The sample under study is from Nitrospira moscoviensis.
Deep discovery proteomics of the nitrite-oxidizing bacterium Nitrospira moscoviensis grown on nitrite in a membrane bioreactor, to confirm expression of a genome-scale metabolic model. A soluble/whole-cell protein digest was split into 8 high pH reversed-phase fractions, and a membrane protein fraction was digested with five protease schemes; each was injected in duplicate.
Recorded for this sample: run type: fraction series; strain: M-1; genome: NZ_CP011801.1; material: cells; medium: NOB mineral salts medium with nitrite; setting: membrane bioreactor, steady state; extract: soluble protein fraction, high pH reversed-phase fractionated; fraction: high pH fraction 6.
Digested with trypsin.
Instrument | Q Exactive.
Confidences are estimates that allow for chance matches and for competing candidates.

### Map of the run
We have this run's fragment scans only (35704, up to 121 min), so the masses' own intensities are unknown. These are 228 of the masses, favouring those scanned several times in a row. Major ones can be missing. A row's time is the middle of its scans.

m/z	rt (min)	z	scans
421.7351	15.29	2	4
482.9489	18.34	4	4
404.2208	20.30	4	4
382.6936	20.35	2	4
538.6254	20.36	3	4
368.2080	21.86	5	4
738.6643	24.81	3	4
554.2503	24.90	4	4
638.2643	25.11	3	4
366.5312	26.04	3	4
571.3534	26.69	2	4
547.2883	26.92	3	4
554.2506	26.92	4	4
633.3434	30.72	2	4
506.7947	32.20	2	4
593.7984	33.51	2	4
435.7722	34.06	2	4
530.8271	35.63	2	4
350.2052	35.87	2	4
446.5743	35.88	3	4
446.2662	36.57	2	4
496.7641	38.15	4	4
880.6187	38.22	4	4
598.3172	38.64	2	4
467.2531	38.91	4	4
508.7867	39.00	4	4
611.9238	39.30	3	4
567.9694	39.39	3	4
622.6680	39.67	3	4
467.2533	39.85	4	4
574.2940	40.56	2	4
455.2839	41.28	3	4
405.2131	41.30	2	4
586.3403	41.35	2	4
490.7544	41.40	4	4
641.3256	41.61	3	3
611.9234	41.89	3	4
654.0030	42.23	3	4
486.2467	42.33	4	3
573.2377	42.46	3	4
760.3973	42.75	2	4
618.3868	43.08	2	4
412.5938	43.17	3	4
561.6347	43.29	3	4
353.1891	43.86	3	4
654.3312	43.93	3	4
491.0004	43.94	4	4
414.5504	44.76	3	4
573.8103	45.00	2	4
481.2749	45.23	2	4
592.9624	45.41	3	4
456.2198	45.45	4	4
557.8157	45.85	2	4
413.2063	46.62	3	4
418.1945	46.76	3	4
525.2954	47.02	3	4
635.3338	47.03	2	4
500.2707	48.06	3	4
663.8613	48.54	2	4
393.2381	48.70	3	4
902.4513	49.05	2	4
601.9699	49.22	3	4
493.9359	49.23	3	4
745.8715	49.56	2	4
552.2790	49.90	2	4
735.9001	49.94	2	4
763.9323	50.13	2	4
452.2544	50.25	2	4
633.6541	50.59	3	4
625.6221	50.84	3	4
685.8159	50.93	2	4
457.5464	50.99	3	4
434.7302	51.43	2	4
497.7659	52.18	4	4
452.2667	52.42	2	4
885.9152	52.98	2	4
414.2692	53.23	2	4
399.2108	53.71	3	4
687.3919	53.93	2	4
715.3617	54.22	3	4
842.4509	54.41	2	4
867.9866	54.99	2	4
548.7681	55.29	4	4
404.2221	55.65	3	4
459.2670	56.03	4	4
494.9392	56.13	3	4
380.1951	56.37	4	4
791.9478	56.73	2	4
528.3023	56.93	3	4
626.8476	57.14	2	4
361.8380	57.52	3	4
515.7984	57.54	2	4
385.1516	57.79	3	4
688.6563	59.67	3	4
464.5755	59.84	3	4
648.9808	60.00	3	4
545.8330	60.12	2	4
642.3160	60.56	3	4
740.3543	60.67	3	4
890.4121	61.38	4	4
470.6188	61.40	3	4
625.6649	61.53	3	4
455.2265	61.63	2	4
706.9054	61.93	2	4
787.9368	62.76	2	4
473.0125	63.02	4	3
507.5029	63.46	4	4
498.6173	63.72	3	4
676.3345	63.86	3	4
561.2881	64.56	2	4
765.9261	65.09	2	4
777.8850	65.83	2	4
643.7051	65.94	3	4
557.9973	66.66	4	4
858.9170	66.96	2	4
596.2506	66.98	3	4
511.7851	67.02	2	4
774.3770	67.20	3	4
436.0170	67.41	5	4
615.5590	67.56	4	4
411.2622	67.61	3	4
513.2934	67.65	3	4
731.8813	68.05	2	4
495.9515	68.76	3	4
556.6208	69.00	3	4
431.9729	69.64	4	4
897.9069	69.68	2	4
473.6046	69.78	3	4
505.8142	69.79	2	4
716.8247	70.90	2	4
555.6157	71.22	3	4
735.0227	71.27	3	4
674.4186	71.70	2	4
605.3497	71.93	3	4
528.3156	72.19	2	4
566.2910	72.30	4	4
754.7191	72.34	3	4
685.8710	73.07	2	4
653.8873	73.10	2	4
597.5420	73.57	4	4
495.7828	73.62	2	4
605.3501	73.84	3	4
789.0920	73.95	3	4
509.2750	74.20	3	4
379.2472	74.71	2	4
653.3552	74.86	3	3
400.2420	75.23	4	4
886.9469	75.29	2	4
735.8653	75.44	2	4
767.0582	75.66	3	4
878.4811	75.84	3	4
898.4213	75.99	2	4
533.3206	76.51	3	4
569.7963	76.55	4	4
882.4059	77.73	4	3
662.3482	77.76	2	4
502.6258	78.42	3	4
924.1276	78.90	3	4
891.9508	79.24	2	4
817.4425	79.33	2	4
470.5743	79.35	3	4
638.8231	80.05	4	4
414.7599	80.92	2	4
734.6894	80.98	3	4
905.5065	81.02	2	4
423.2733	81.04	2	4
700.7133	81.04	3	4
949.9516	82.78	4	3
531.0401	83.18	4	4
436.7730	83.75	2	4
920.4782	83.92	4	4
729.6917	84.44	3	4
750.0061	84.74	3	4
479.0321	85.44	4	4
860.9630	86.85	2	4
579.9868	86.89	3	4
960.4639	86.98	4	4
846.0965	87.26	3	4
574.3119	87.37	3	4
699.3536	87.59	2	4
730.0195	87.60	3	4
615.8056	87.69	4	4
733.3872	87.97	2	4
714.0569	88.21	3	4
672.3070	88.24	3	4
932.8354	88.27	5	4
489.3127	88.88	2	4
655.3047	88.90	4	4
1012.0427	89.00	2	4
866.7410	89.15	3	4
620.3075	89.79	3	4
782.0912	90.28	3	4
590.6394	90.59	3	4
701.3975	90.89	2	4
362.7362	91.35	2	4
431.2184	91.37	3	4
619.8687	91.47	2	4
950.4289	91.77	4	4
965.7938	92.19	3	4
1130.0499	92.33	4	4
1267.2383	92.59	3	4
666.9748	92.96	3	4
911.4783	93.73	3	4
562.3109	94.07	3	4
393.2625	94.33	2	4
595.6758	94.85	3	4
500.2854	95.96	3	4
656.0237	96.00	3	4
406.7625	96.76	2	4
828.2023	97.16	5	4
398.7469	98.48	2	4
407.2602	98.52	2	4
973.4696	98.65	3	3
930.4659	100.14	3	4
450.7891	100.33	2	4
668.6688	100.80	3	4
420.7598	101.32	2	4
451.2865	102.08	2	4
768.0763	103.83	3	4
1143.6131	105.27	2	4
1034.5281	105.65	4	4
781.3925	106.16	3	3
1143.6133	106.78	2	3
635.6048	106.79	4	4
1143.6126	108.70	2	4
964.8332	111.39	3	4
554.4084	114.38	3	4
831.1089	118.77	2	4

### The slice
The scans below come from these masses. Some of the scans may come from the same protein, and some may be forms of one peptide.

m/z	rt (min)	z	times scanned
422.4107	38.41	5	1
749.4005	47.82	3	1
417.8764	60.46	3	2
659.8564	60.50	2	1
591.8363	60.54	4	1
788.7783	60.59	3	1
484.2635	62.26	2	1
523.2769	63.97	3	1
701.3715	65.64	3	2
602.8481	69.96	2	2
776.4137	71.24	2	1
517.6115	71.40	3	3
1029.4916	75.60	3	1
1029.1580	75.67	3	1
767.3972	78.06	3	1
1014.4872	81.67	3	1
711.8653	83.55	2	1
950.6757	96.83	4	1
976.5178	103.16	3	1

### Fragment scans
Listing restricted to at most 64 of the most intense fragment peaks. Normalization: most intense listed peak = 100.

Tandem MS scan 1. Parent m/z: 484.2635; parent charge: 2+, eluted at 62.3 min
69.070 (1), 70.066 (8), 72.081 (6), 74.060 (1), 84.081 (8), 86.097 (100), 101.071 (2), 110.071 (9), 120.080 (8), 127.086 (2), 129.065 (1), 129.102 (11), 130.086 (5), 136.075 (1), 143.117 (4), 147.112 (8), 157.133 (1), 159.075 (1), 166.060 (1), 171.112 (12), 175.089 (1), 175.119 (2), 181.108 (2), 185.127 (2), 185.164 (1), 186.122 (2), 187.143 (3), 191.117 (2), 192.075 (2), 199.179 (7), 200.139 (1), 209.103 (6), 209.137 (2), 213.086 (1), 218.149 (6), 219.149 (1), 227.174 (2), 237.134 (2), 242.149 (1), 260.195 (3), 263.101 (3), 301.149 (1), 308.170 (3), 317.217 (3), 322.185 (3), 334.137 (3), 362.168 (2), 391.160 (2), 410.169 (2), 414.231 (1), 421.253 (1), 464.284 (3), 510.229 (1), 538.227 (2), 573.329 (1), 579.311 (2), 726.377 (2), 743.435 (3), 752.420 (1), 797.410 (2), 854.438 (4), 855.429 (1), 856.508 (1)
Call: LGAFDFVAK (near certain, 99%)
From: Sigma-54 dependent transcriptional regulator (NITMOv2_3257, A0A0K2GG98)
Peak identities:
72.08	Imm-V
84.08	Imm-K-NH3
86.10	Imm-L/I
101.07	int GA-CO
120.08	Imm-F
129.07	int GA
129.10	y1-H2O
130.09	y1-NH3
143.12	a2
147.11	y1
171.11	b2
200.14	y2-H2O
218.15	y2
242.15	b3
263.10	int FD
317.22	y3
334.14	int AFD
362.17	int DFV
391.16	int GAFD
410.17	int FDF
464.28	y4
579.31	y5
726.38	y6
797.41	y7
854.44	y8

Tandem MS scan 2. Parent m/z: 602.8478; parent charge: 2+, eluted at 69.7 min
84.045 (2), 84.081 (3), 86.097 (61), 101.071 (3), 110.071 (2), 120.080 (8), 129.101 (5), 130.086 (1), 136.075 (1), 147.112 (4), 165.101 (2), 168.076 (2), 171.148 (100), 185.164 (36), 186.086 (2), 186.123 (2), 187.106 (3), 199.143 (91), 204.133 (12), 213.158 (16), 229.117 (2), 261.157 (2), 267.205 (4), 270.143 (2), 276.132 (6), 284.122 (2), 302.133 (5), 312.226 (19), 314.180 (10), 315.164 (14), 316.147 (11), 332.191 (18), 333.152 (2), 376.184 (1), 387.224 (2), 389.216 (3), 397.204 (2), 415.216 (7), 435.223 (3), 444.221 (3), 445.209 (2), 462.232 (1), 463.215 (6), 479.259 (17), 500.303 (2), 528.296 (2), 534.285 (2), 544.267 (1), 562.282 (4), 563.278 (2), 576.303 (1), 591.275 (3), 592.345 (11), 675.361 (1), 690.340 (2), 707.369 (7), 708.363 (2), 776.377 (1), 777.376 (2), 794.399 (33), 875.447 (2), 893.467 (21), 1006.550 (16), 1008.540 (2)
Call: VVIVSDLFQGK (near certain, 99%)
From: BolA-like protein (NITMOv2_4089, A0A0K2GHR8)
Peak identities:
84.05	Imm-Q-NH3
84.08	Imm-K-NH3
86.10	Imm-L/I
101.07	Imm-Q
120.08	Imm-F
129.10	y1-H2O
130.09	y1-NH3
147.11	y1
171.15	a2
185.16	int VI-CO
186.09	int QG
186.12	y2-H2O
187.11	y2-NH3
199.14	b2
204.13	y2
213.16	int VI
229.12	int DL
261.16	int LF
276.13	int FQ
284.12	int VSD-H2O
302.13	int VSD
312.23	b3
314.18	y3-H2O
315.16	y3-NH3
316.15	int SDL
332.19	y3
333.15	int FQG
376.18	int DLF
389.22	int LFQ
415.22	int IVSD
462.23	y4-NH3
463.22	int SDLF
479.26	y4
592.35	y5
690.34	y6-NH3
707.37	y6
777.38	y7-NH3
794.40	y7
893.47	y8
1006.55	y9

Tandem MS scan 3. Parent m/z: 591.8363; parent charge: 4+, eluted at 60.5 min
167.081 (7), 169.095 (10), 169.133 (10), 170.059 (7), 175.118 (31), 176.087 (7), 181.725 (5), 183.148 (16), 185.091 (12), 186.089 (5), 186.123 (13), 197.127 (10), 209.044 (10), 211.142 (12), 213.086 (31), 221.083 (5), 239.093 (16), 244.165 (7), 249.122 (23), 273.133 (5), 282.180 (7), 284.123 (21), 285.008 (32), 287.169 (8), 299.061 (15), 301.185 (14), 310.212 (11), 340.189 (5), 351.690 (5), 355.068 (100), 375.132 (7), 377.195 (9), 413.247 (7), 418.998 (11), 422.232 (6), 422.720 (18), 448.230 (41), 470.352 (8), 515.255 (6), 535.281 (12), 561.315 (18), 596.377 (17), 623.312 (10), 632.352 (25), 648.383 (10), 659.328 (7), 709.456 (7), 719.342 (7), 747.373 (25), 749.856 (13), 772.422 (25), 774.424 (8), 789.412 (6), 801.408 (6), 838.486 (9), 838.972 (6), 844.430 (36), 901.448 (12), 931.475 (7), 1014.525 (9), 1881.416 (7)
Call: TGKPVLIEKPLATTAPDALAMAR (very likely, 90%)
From: Putative Oxidoreductase, GFO/IDH/MOCA family (NITMOv2_2240, A0A0K2GCG9)
Peak identities:
175.12	y1
282.18	int PLA
284.12	int APD
287.17	b3
310.21	int PVL
377.20	y3
422.72	y8^2+
448.23	y4
561.32	y5
596.38	b6
632.35	y6
709.46	b7
747.37	y7
844.43	y8

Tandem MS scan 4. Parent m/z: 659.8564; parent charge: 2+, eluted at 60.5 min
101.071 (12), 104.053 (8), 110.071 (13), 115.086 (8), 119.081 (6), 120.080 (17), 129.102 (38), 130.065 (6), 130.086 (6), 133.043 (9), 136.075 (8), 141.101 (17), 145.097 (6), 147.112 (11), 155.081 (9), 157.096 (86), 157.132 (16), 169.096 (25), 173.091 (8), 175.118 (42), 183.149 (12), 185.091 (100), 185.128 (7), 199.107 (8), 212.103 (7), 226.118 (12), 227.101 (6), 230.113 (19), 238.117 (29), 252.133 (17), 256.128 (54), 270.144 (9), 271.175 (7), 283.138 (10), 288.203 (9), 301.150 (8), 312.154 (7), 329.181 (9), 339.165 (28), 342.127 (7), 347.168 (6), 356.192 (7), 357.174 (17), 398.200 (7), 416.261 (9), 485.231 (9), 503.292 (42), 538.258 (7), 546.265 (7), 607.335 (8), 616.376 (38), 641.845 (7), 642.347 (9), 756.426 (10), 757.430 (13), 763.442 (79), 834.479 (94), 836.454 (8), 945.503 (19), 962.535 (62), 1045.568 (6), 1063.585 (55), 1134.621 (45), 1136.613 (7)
Call: SPATQAFLSQIR (near certain, 99%)
From: Sigma-54 dependent transcriptional regulator (NITMOv2_3257, A0A0K2GG98)
Peak identities:
101.07	Imm-Q
120.08	Imm-F
141.10	int PA-CO
145.10	int AT-CO
155.08	int AT-H2O
157.10	a2
169.10	int PA
173.09	int AT
175.12	y1
185.09	b2
212.10	int TQ-H2O
230.11	int TQ
238.12	b3-H2O
252.13	int PAT-H2O
256.13	b3
270.14	int PAT
271.18	y2-NH3
283.14	int ATQ-H2O
288.20	y2
301.15	int ATQ
329.18	a4
339.17	b4-H2O
347.17	int QAF
357.17	b4
398.20	int PATQ
416.26	y3
485.23	b5
503.29	y4
538.26	b6-H2O
607.34	y11-H2O^2+
616.38	y5
763.44	y6
834.48	y7
945.50	y8-NH3
962.54	y8
1045.57	y9-H2O
1063.59	y9
1134.62	y10

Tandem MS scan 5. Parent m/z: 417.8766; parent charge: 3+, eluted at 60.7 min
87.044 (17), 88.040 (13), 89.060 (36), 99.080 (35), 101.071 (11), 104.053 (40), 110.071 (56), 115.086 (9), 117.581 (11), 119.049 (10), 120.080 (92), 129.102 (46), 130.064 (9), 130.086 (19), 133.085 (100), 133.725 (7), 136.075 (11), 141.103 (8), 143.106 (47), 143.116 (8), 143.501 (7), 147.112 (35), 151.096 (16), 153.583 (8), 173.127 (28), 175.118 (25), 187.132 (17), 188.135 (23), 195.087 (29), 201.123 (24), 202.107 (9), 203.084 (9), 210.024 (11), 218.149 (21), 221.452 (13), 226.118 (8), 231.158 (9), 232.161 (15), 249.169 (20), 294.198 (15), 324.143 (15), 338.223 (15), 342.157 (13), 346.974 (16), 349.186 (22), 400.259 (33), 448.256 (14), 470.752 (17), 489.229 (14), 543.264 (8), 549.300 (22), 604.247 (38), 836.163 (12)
Call: HGFFDVTVMAK (near certain, 99%)
From: Imidazoleglycerol-phosphate dehydratase (hisB, A0A0K2G8G2)
Peak identities:
88.04	Imm-D
104.05	Imm-M
110.07	Imm-H
120.08	Imm-F
129.10	y1-H2O
130.09	y1-NH3
147.11	y1
195.09	b2
201.12	y2-NH3
218.15	y2
324.14	b3-H2O
342.16	b3
349.19	y3
448.26	y4
489.23	b4
549.30	y5
604.25	b5

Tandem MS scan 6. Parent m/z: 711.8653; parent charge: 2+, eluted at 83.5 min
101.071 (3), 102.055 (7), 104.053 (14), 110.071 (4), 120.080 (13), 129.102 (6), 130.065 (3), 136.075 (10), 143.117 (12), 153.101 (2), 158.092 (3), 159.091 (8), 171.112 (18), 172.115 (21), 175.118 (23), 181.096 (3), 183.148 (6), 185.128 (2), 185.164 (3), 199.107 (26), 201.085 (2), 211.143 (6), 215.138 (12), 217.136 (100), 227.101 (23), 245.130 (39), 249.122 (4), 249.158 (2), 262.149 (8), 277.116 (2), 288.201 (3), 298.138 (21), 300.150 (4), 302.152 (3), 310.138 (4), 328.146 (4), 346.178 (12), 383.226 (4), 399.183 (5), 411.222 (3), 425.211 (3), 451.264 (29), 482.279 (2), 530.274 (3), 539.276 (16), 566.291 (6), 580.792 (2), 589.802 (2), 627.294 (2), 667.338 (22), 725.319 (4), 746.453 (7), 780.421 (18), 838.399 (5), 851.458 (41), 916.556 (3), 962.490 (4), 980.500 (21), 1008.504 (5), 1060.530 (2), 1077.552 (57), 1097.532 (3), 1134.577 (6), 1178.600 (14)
Call: MITPEALTDYIR (near certain, 99%)
From: BolA-like protein (NITMOv2_4089, A0A0K2GHR8)
Peak identities:
102.06	Imm-E
104.05	Imm-M
136.08	Imm-Y
158.09	y1-NH3
171.11	int TP-CO
175.12	y1
181.10	int TP-H2O
185.13	int AL
199.11	int TP
201.09	int EA
215.14	int IT
217.14	a2
227.10	int PE
245.13	b2
288.20	y2
298.14	int PEA
310.14	int TPE-H2O
328.15	int TPE
346.18	b3
399.18	int TPEA
411.22	int PEAL
451.26	y3
530.27	y9-H2O^2+
539.28	y9^2+
566.29	y4
580.79	y10-H2O^2+
589.80	y10^2+
627.29	int PEALTD
667.34	y5
780.42	y6
851.46	y7
962.49	y8-H2O
980.50	y8
1060.53	y9-NH3
1077.55	y9
1178.60	y10

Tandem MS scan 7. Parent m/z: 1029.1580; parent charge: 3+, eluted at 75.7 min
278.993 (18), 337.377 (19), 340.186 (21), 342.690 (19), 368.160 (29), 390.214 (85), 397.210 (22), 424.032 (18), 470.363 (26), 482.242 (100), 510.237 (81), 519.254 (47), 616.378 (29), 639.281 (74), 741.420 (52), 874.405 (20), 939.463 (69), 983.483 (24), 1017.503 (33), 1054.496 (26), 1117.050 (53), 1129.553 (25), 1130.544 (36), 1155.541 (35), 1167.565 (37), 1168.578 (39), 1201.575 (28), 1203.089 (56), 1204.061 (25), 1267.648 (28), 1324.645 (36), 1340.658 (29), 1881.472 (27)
Call: YGFANQATSIHRDDGLALTDC[Carbamidomethyl]YIGATVR (very likely, 90%)
From: Type-5 uracil-DNA glycosylase (NITMOv2_0411, A0A0K2G8C0)
Peak identities:
368.16	b3
616.38	y6
939.46	y8
1054.50	y9
1117.05	y20^2+
1155.54	y10
1167.57	y21^2+
1203.09	y22^2+

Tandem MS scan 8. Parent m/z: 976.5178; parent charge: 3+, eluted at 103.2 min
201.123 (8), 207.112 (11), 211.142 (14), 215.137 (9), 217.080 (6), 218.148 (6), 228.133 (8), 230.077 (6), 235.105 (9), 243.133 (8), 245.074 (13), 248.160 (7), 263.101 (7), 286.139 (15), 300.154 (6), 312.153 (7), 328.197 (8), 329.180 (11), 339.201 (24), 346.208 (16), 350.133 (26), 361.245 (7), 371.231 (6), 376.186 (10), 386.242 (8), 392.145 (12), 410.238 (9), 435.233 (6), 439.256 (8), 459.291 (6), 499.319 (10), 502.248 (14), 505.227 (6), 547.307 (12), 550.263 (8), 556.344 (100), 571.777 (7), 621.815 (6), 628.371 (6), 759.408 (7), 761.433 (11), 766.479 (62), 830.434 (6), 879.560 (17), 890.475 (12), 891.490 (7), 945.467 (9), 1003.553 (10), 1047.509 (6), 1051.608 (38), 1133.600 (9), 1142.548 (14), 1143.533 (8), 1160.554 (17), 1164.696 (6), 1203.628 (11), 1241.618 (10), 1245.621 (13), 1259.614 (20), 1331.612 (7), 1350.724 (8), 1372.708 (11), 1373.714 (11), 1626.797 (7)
Call: KSGLIEMADGGTVLFDEIGDLPLPLQAK (near certain, 99%)
From: Sigma-54 dependent transcriptional regulator (NITMOv2_3257, A0A0K2GG98)
Peak identities:
201.12	y2-NH3
211.14	int LP
215.14	int IE-CO
217.08	int DE-CO
218.15	y2
230.08	int DGG
235.11	int FD-CO
243.13	int IE
245.07	int DE
263.10	int FD
286.14	int IGD
300.15	int EIG
328.20	y3-H2O
329.18	y3-NH3
339.20	int PLQ
346.21	y3
376.19	int LFD
386.24	b4
392.15	int FDE
410.24	int PLQA
439.26	int DLPL
459.29	y4
499.32	b5
505.23	int LFDE
556.34	y5
571.78	b12-H2O^2+
628.37	b6
759.41	b7
766.48	y7
830.43	b8
879.56	y8
945.47	b9
1051.61	y10
1142.55	b12-H2O
1143.53	b12-NH3
1160.55	b12
1164.70	y11
1241.62	b13-H2O
1259.61	b13
1372.71	b14
1373.71	b14 13C

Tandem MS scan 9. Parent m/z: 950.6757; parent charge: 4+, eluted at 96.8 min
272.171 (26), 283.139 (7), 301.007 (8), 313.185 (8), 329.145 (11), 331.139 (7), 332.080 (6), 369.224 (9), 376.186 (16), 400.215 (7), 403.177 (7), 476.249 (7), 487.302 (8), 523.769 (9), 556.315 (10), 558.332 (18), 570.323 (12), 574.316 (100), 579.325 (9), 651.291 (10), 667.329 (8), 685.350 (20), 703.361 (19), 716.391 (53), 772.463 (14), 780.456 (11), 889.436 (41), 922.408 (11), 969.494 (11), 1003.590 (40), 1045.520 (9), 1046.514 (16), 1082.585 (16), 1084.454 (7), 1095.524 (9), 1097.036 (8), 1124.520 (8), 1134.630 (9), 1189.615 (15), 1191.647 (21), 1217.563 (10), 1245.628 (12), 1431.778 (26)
Call: no reliable match

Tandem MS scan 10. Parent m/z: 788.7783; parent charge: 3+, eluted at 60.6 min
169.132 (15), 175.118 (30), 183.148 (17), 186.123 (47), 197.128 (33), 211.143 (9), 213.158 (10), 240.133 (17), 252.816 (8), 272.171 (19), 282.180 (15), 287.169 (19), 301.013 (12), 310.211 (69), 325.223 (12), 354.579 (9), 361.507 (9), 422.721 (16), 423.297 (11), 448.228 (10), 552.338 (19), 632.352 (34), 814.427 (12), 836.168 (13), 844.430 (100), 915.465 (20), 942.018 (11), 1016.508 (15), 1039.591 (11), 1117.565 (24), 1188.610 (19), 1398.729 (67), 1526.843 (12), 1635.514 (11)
Same neutral mass as scan 3, at another charge and at about the same time. The peaks in common include that scan's b3, y1, y4, y6, y8 and y8^2+.
Call: TGKPVLIEKPLATTAPDALAMAR (near certain, 99%)
From: Putative Oxidoreductase, GFO/IDH/MOCA family (NITMOv2_2240, A0A0K2GCG9)
Peak identities:
169.13	int PV-CO
175.12	y1
183.15	int PL-CO
186.12	int GK
197.13	int PV
211.14	int PL
213.16	int VL
282.18	int PLA
287.17	b3
310.21	int PVL
325.22	int KPV
422.72	y8^2+
423.30	int PVLI
448.23	y4
552.34	int PVLIE
632.35	y6
844.43	y8
915.47	y9
1016.51	y10
1039.59	y20^2+
1117.57	y11
1188.61	y12
1398.73	y14
1526.84	y15

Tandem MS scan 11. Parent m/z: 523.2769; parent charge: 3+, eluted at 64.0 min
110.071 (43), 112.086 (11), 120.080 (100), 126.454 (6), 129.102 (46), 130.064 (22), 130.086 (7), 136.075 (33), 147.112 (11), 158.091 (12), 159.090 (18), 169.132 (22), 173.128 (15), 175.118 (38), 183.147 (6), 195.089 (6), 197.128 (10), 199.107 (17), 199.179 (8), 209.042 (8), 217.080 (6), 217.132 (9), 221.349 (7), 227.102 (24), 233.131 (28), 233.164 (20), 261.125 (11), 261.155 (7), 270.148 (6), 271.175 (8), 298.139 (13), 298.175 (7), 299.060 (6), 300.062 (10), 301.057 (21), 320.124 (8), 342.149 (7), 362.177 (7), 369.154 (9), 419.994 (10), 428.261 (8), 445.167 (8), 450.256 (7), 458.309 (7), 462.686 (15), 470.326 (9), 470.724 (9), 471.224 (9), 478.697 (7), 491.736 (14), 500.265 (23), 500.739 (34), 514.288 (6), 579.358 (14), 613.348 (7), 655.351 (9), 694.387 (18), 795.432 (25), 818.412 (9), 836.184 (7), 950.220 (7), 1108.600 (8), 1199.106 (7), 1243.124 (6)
Call: M[Oxidation]ITPEALTDYIRK via the M+1 peak (very likely, 95%)
From: BolA-like protein (NITMOv2_4089, A0A0K2GHR8)
Peak identities:
112.09	Imm-R-NH3
129.10	y1-H2O
130.09	y1-NH3
136.08	Imm-Y
147.11	y1
197.13	b2-CH4SO
233.13	a2
261.13	b2
298.18	b3-CH4SO
362.18	b3
579.36	y4
694.39	y5
795.43	y6
1108.60	y9

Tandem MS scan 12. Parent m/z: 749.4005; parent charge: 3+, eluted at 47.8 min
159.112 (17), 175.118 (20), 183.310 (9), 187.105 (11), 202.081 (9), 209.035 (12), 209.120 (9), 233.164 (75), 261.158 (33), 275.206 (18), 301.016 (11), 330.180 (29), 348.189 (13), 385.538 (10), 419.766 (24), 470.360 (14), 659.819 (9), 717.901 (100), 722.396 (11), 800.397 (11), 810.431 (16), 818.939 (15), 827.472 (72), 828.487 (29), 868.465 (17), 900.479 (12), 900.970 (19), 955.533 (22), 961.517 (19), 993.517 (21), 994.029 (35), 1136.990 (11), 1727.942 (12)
Call: FLSVVQEGRPNLQM[Oxidation]DQIKK (very likely, 90%)
From: Putative Signal peptide peptidase SppA (NITMOv2_3323, A0A0K2GFI8)
Peak identities:
233.16	a2
261.16	b2
275.21	y2
330.18	b3-H2O
348.19	b3
722.40	y12^2+
900.48	y15^2+
961.52	y17-CH4SO^2+
993.52	y17^2+

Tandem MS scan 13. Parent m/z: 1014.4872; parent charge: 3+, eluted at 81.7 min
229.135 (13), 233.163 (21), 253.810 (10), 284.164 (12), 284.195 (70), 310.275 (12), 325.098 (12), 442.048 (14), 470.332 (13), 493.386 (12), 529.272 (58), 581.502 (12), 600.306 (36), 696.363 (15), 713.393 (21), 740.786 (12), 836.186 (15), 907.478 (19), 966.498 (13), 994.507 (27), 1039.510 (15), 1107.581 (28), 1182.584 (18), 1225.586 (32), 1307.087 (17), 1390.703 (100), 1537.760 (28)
Call: AVLFC[Carbamidomethyl]SGETLEASHFPADLSGHLAPAADR via the M+2 peak (very likely, 90%)
From: Sigma-54 dependent transcriptional regulator (NITMOv2_3257, A0A0K2GG98)
Peak identities:
284.20	b3
529.27	y5
600.31	y6
696.36	y7-NH3
713.39	y7
907.48	y9
994.51	y10
1107.58	y11
1390.70	y14
1537.76	y15

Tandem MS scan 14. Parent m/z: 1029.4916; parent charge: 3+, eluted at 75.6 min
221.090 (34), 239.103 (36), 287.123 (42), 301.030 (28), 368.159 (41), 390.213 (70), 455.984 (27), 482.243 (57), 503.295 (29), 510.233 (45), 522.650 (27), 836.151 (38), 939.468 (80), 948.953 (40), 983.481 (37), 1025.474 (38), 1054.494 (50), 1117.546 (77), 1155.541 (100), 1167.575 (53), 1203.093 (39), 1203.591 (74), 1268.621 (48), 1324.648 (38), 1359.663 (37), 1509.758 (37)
Call: YGFANQATSIHRDDGLALTDC[Carbamidomethyl]YIGATVR via the M+1 peak (long shot, 30%); YGFAN[Deamidated]QATSIHRDDGLALTDC[Carbamidomethyl]YIGATVR (long shot, 5%); something else (likely, 65%)
From: Type-5 uracil-DNA glycosylase (NITMOv2_0411, A0A0K2G8C0), if the peptide is right
Peak identities for the first candidate:
221.09	b2
368.16	b3
503.30	y5
939.47	y8
1054.49	y9
1155.54	y10
1167.58	y21^2+
1203.09	y22^2+
1203.59	y22^2+ 13C
1268.62	y11
1359.66	y25^2+
1509.76	y14

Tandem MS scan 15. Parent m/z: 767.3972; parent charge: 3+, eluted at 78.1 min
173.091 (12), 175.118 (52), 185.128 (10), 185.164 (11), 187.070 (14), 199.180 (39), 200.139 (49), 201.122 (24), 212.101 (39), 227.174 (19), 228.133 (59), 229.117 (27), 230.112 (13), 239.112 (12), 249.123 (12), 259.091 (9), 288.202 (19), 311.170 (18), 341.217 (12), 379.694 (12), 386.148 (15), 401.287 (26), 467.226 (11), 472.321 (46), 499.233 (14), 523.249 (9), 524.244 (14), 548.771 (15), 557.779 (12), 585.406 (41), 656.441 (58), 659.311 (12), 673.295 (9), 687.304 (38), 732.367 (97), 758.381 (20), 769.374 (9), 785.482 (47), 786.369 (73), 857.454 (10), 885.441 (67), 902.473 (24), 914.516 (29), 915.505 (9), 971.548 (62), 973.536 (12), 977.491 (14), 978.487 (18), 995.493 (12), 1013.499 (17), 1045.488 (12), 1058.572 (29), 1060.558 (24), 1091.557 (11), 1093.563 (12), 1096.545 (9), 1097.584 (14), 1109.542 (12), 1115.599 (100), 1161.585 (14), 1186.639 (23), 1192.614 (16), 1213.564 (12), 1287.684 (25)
Call: LTDHGYVVQTAGSGEEALALLR (near certain, 99%)
From: Sigma-54 dependent transcriptional regulator (NITMOv2_3257, A0A0K2GG98)
Peak identities:
173.09	int TA
175.12	y1
185.13	int AL
187.07	int GE
199.18	int LL-CO
200.14	int VQ-CO
212.10	int QT-H2O
227.17	int LL
228.13	int VQ
230.11	int QT
259.09	int EE
288.20	y2
401.29	y3
467.23	b4
472.32	y4
524.24	b5
548.77	b10-H2O^2+
557.78	b10^2+
585.41	y5
656.44	y6
659.31	a6
687.30	b6
758.38	a7
785.48	y7
786.37	b7
885.44	b8
914.52	y8
971.55	y9
977.49	y19-NH3^2+
995.49	b9-H2O
1013.50	b9
1058.57	y10
1096.55	b10-H2O
1097.58	y11-H2O
1115.60	y11
1186.64	y12
1287.68	y13

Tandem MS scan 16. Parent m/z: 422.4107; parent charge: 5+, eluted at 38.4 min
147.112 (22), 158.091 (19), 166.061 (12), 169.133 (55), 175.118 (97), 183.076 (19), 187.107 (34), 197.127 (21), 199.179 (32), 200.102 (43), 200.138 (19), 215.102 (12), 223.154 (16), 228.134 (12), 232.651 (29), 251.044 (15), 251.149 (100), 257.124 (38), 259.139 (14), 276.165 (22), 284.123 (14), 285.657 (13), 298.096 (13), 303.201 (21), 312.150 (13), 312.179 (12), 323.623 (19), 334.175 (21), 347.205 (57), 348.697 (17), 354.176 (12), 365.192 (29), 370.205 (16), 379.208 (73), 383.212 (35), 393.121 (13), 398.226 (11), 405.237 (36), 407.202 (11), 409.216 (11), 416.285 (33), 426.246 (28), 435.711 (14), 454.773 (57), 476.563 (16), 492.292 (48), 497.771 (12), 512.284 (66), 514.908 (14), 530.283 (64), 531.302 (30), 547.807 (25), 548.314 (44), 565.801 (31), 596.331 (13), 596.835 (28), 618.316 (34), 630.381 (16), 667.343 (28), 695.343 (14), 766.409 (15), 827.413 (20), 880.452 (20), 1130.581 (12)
Call: AQGIPVDC[Carbamidomethyl]HHLNVHFAHR (near certain, 99%)
From: Putative Radical SAM protein (NITMOv2_0038, A0A0K2G7C2)
Peak identities:
158.09	y1-NH3
175.12	y1
183.08	b2-NH3
200.10	b2
257.12	b3
312.18	y2
334.18	y5^2+
365.19	int HLN
370.21	b4
383.21	y3
476.56	y11^3+
514.91	y12^3+
530.28	y4
548.31	b6-H2O
565.80	y9^2+
667.34	y5
766.41	y6
880.45	y7
1130.58	y9

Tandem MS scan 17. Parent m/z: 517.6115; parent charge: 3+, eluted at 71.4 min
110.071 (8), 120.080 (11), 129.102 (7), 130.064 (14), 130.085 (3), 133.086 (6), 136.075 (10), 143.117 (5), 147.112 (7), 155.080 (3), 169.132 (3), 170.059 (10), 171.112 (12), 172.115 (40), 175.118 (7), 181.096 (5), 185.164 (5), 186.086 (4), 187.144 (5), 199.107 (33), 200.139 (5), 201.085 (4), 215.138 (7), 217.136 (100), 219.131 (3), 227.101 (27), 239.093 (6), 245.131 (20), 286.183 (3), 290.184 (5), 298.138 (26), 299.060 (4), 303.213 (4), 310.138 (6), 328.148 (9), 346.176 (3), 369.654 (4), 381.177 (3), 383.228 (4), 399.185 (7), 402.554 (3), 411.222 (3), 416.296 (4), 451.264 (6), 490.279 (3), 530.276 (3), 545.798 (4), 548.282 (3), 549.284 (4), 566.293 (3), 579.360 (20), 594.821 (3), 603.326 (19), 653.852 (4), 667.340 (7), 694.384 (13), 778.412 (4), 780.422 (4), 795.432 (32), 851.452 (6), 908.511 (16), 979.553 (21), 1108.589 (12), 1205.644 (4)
Compared with scan 6, this peptide measures about 128.10 Da heavier. Recurring here: that scan's b2 and b3. Shifted by that mass: scan 6's y1 to 303.21 (y2 here), y2 to 416.30 (y3 here), y3 to 579.36 (y4 here), y4 to 694.38 (y5 here), y5 to 795.43 (y6 here).
Call: MITPEALTDYIRK (near certain, 99%)
From: BolA-like protein (NITMOv2_4089, A0A0K2GHR8)
Peak identities:
129.10	y1-H2O
130.09	y1-NH3
136.08	Imm-Y
147.11	y1
171.11	int TP-CO
181.10	int TP-H2O
187.14	int IT-CO
199.11	int TP
200.14	y3-NH3^2+
201.09	int EA
215.14	int IT
217.14	a2
227.10	int PE
245.13	b2
286.18	y2-NH3
290.18	y4^2+
298.14	int PEA
303.21	y2
310.14	int TPE-H2O
328.15	int TPE
346.18	b3
399.19	int TPEA
402.55	y10^3+
411.22	int PEAL
416.30	y3
490.28	y8^2+
545.80	y9-H2O^2+
548.28	int DYIR
579.36	y4
603.33	y10^2+
653.85	y11^2+
694.38	y5
778.41	y6-NH3
795.43	y6
908.51	y7
979.55	y8
1108.59	y9
1205.64	y10

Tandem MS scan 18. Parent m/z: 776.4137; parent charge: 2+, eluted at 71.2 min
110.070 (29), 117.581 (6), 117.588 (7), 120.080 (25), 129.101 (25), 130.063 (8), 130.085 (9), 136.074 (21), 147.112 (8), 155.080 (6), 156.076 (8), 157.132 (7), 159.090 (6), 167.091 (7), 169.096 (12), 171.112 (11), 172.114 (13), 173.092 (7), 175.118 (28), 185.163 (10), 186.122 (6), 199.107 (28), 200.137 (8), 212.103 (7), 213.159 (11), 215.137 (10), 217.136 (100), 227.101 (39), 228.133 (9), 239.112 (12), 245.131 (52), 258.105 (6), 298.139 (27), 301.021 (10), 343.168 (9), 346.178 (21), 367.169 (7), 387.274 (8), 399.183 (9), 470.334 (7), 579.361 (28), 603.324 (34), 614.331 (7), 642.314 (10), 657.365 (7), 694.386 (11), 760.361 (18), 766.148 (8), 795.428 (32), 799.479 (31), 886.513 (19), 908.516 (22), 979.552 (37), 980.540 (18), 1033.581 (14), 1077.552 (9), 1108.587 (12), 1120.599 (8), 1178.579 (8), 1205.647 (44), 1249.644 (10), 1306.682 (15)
Call: MITPEALTDYIRK via the M+1 peak (near certain, 99%)
From: BolA-like protein (NITMOv2_4089, A0A0K2GHR8)
Peak identities:
129.10	y1-H2O
130.09	y1-NH3
136.07	Imm-Y
147.11	y1
171.11	int TP-CO
199.11	int TP
215.14	int IT
217.14	a2
227.10	int PE
245.13	b2
298.14	int PEA
346.18	b3
399.18	int TPEA
579.36	y4
603.32	y10^2+
694.39	y5
795.43	y6
908.52	y7
979.55	y8
1108.59	y9
1205.65	y10
1306.68	y11

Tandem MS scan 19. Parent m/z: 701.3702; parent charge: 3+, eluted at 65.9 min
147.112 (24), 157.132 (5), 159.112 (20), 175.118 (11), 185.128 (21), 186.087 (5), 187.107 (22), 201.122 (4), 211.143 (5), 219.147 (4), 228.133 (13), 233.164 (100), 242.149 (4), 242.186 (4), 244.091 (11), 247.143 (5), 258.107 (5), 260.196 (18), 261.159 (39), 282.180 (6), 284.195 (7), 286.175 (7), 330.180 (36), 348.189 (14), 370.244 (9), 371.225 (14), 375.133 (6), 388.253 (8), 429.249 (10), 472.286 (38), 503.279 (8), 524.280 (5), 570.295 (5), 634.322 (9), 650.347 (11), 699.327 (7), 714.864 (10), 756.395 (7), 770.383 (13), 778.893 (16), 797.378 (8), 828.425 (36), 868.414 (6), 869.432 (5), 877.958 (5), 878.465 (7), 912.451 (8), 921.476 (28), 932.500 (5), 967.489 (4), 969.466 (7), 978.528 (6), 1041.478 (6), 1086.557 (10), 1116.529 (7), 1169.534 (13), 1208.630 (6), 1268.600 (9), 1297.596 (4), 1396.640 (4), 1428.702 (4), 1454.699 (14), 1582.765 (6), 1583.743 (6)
Relative to scan 12, the neutral mass is about 144.09 Da lighter. The peaks in common include that scan's b2 and b3. Moved by the same mass, divided by the ion's charge: scan 12's y12^2+ to 650.35 (y11^2+ here), y15^2+ to 828.43 (y14^2+ here), y17^2+ to 921.48 (y16^2+ here).
Call: FLSVVQEGRPNLQMDQIK (near certain, 99%)
From: Putative Signal peptide peptidase SppA (NITMOv2_3323, A0A0K2GFI8)
Peak identities:
147.11	y1
159.11	int SV-CO
187.11	int SV
201.12	int LS
228.13	int VQ
233.16	a2
242.15	int LQ
242.19	y2-H2O
244.09	int DQ
258.11	int QE
260.20	y2
261.16	b2
286.18	int SVV
330.18	b3-H2O
348.19	b3
370.24	y3-H2O
371.23	y3-NH3
375.13	int QMD
388.25	y3
429.25	b4-H2O
503.28	y4
634.32	y5
650.35	y11^2+
714.86	y12^2+
770.38	y13-NH3^2+
778.89	y13^2+
828.43	y14^2+
877.96	y15^2+
878.47	y15^2+ 13C
921.48	y16^2+
1086.56	y9

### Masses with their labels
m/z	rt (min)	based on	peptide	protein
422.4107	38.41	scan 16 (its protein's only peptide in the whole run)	AQGIPVDC[Carbamidomethyl]HHLNVHFAHR	Putative Radical SAM protein (A0A0K2G7C2) (rests on one peptide)
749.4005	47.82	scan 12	FLSVVQEGRPNLQM[Oxidation]DQIKK	Putative Signal peptide peptidase SppA (A0A0K2GFI8)
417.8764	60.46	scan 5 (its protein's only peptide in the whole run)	HGFFDVTVMAK	hisB (rests on one peptide)
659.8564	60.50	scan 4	SPATQAFLSQIR	Sigma-54 dependent transcriptional regulator (A0A0K2GG98)
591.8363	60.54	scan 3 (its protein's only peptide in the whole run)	TGKPVLIEKPLATTAPDALAMAR	Putative Oxidoreductase, GFO/IDH/MOCA family (A0A0K2GCG9) (rests on one peptide)
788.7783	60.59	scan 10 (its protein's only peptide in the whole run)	TGKPVLIEKPLATTAPDALAMAR	Putative Oxidoreductase, GFO/IDH/MOCA family (A0A0K2GCG9) (rests on one peptide)
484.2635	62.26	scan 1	LGAFDFVAK	Sigma-54 dependent transcriptional regulator (A0A0K2GG98)
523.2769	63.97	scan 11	M[Oxidation]ITPEALTDYIRK via the M+1 peak	BolA-like protein (A0A0K2GHR8)
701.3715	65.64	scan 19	FLSVVQEGRPNLQMDQIK	Putative Signal peptide peptidase SppA (A0A0K2GFI8)
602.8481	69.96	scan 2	VVIVSDLFQGK	BolA-like protein (A0A0K2GHR8)
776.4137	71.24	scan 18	MITPEALTDYIRK via the M+1 peak	BolA-like protein (A0A0K2GHR8)
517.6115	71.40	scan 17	MITPEALTDYIRK	BolA-like protein (A0A0K2GHR8)
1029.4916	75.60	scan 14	YGFANQATSIHRDDGLALTDC[Carbamidomethyl]YIGATVR via the M+1 peak (only a guess)	Type-5 uracil-DNA glycosylase (A0A0K2G8C0), if the peptide is right
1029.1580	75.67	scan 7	YGFANQATSIHRDDGLALTDC[Carbamidomethyl]YIGATVR	Type-5 uracil-DNA glycosylase (A0A0K2G8C0)
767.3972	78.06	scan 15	LTDHGYVVQTAGSGEEALALLR	Sigma-54 dependent transcriptional regulator (A0A0K2GG98)
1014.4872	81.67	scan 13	AVLFC[Carbamidomethyl]SGETLEASHFPADLSGHLAPAADR via the M+2 peak	Sigma-54 dependent transcriptional regulator (A0A0K2GG98)
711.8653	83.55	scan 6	MITPEALTDYIR	BolA-like protein (A0A0K2GHR8)
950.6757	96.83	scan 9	unlabelled	-
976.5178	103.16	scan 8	KSGLIEMADGGTVLFDEIGDLPLPLQAK	Sigma-54 dependent transcriptional regulator (A0A0K2GG98)

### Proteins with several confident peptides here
- Scans 1, 4, 8, 13 and 15: 5 peptides of Sigma-54 dependent transcriptional regulator (NITMOv2_3257, A0A0K2GG98). These scans cover residues 22-43, 95-103, 147-158, 228-255 and 371-399 of its 467 residues.
- Scans 2, 6, 11, 17 and 18: 3 peptides of BolA-like protein (NITMOv2_4089, A0A0K2GHR8). These scans cover residues 1-13 and 34-44 of its 79 residues.
- Scans 12 and 19: 2 peptides of Putative Signal peptide peptidase SppA (NITMOv2_3323, A0A0K2GFI8). These scans cover residues 209-227 of its 317 residues.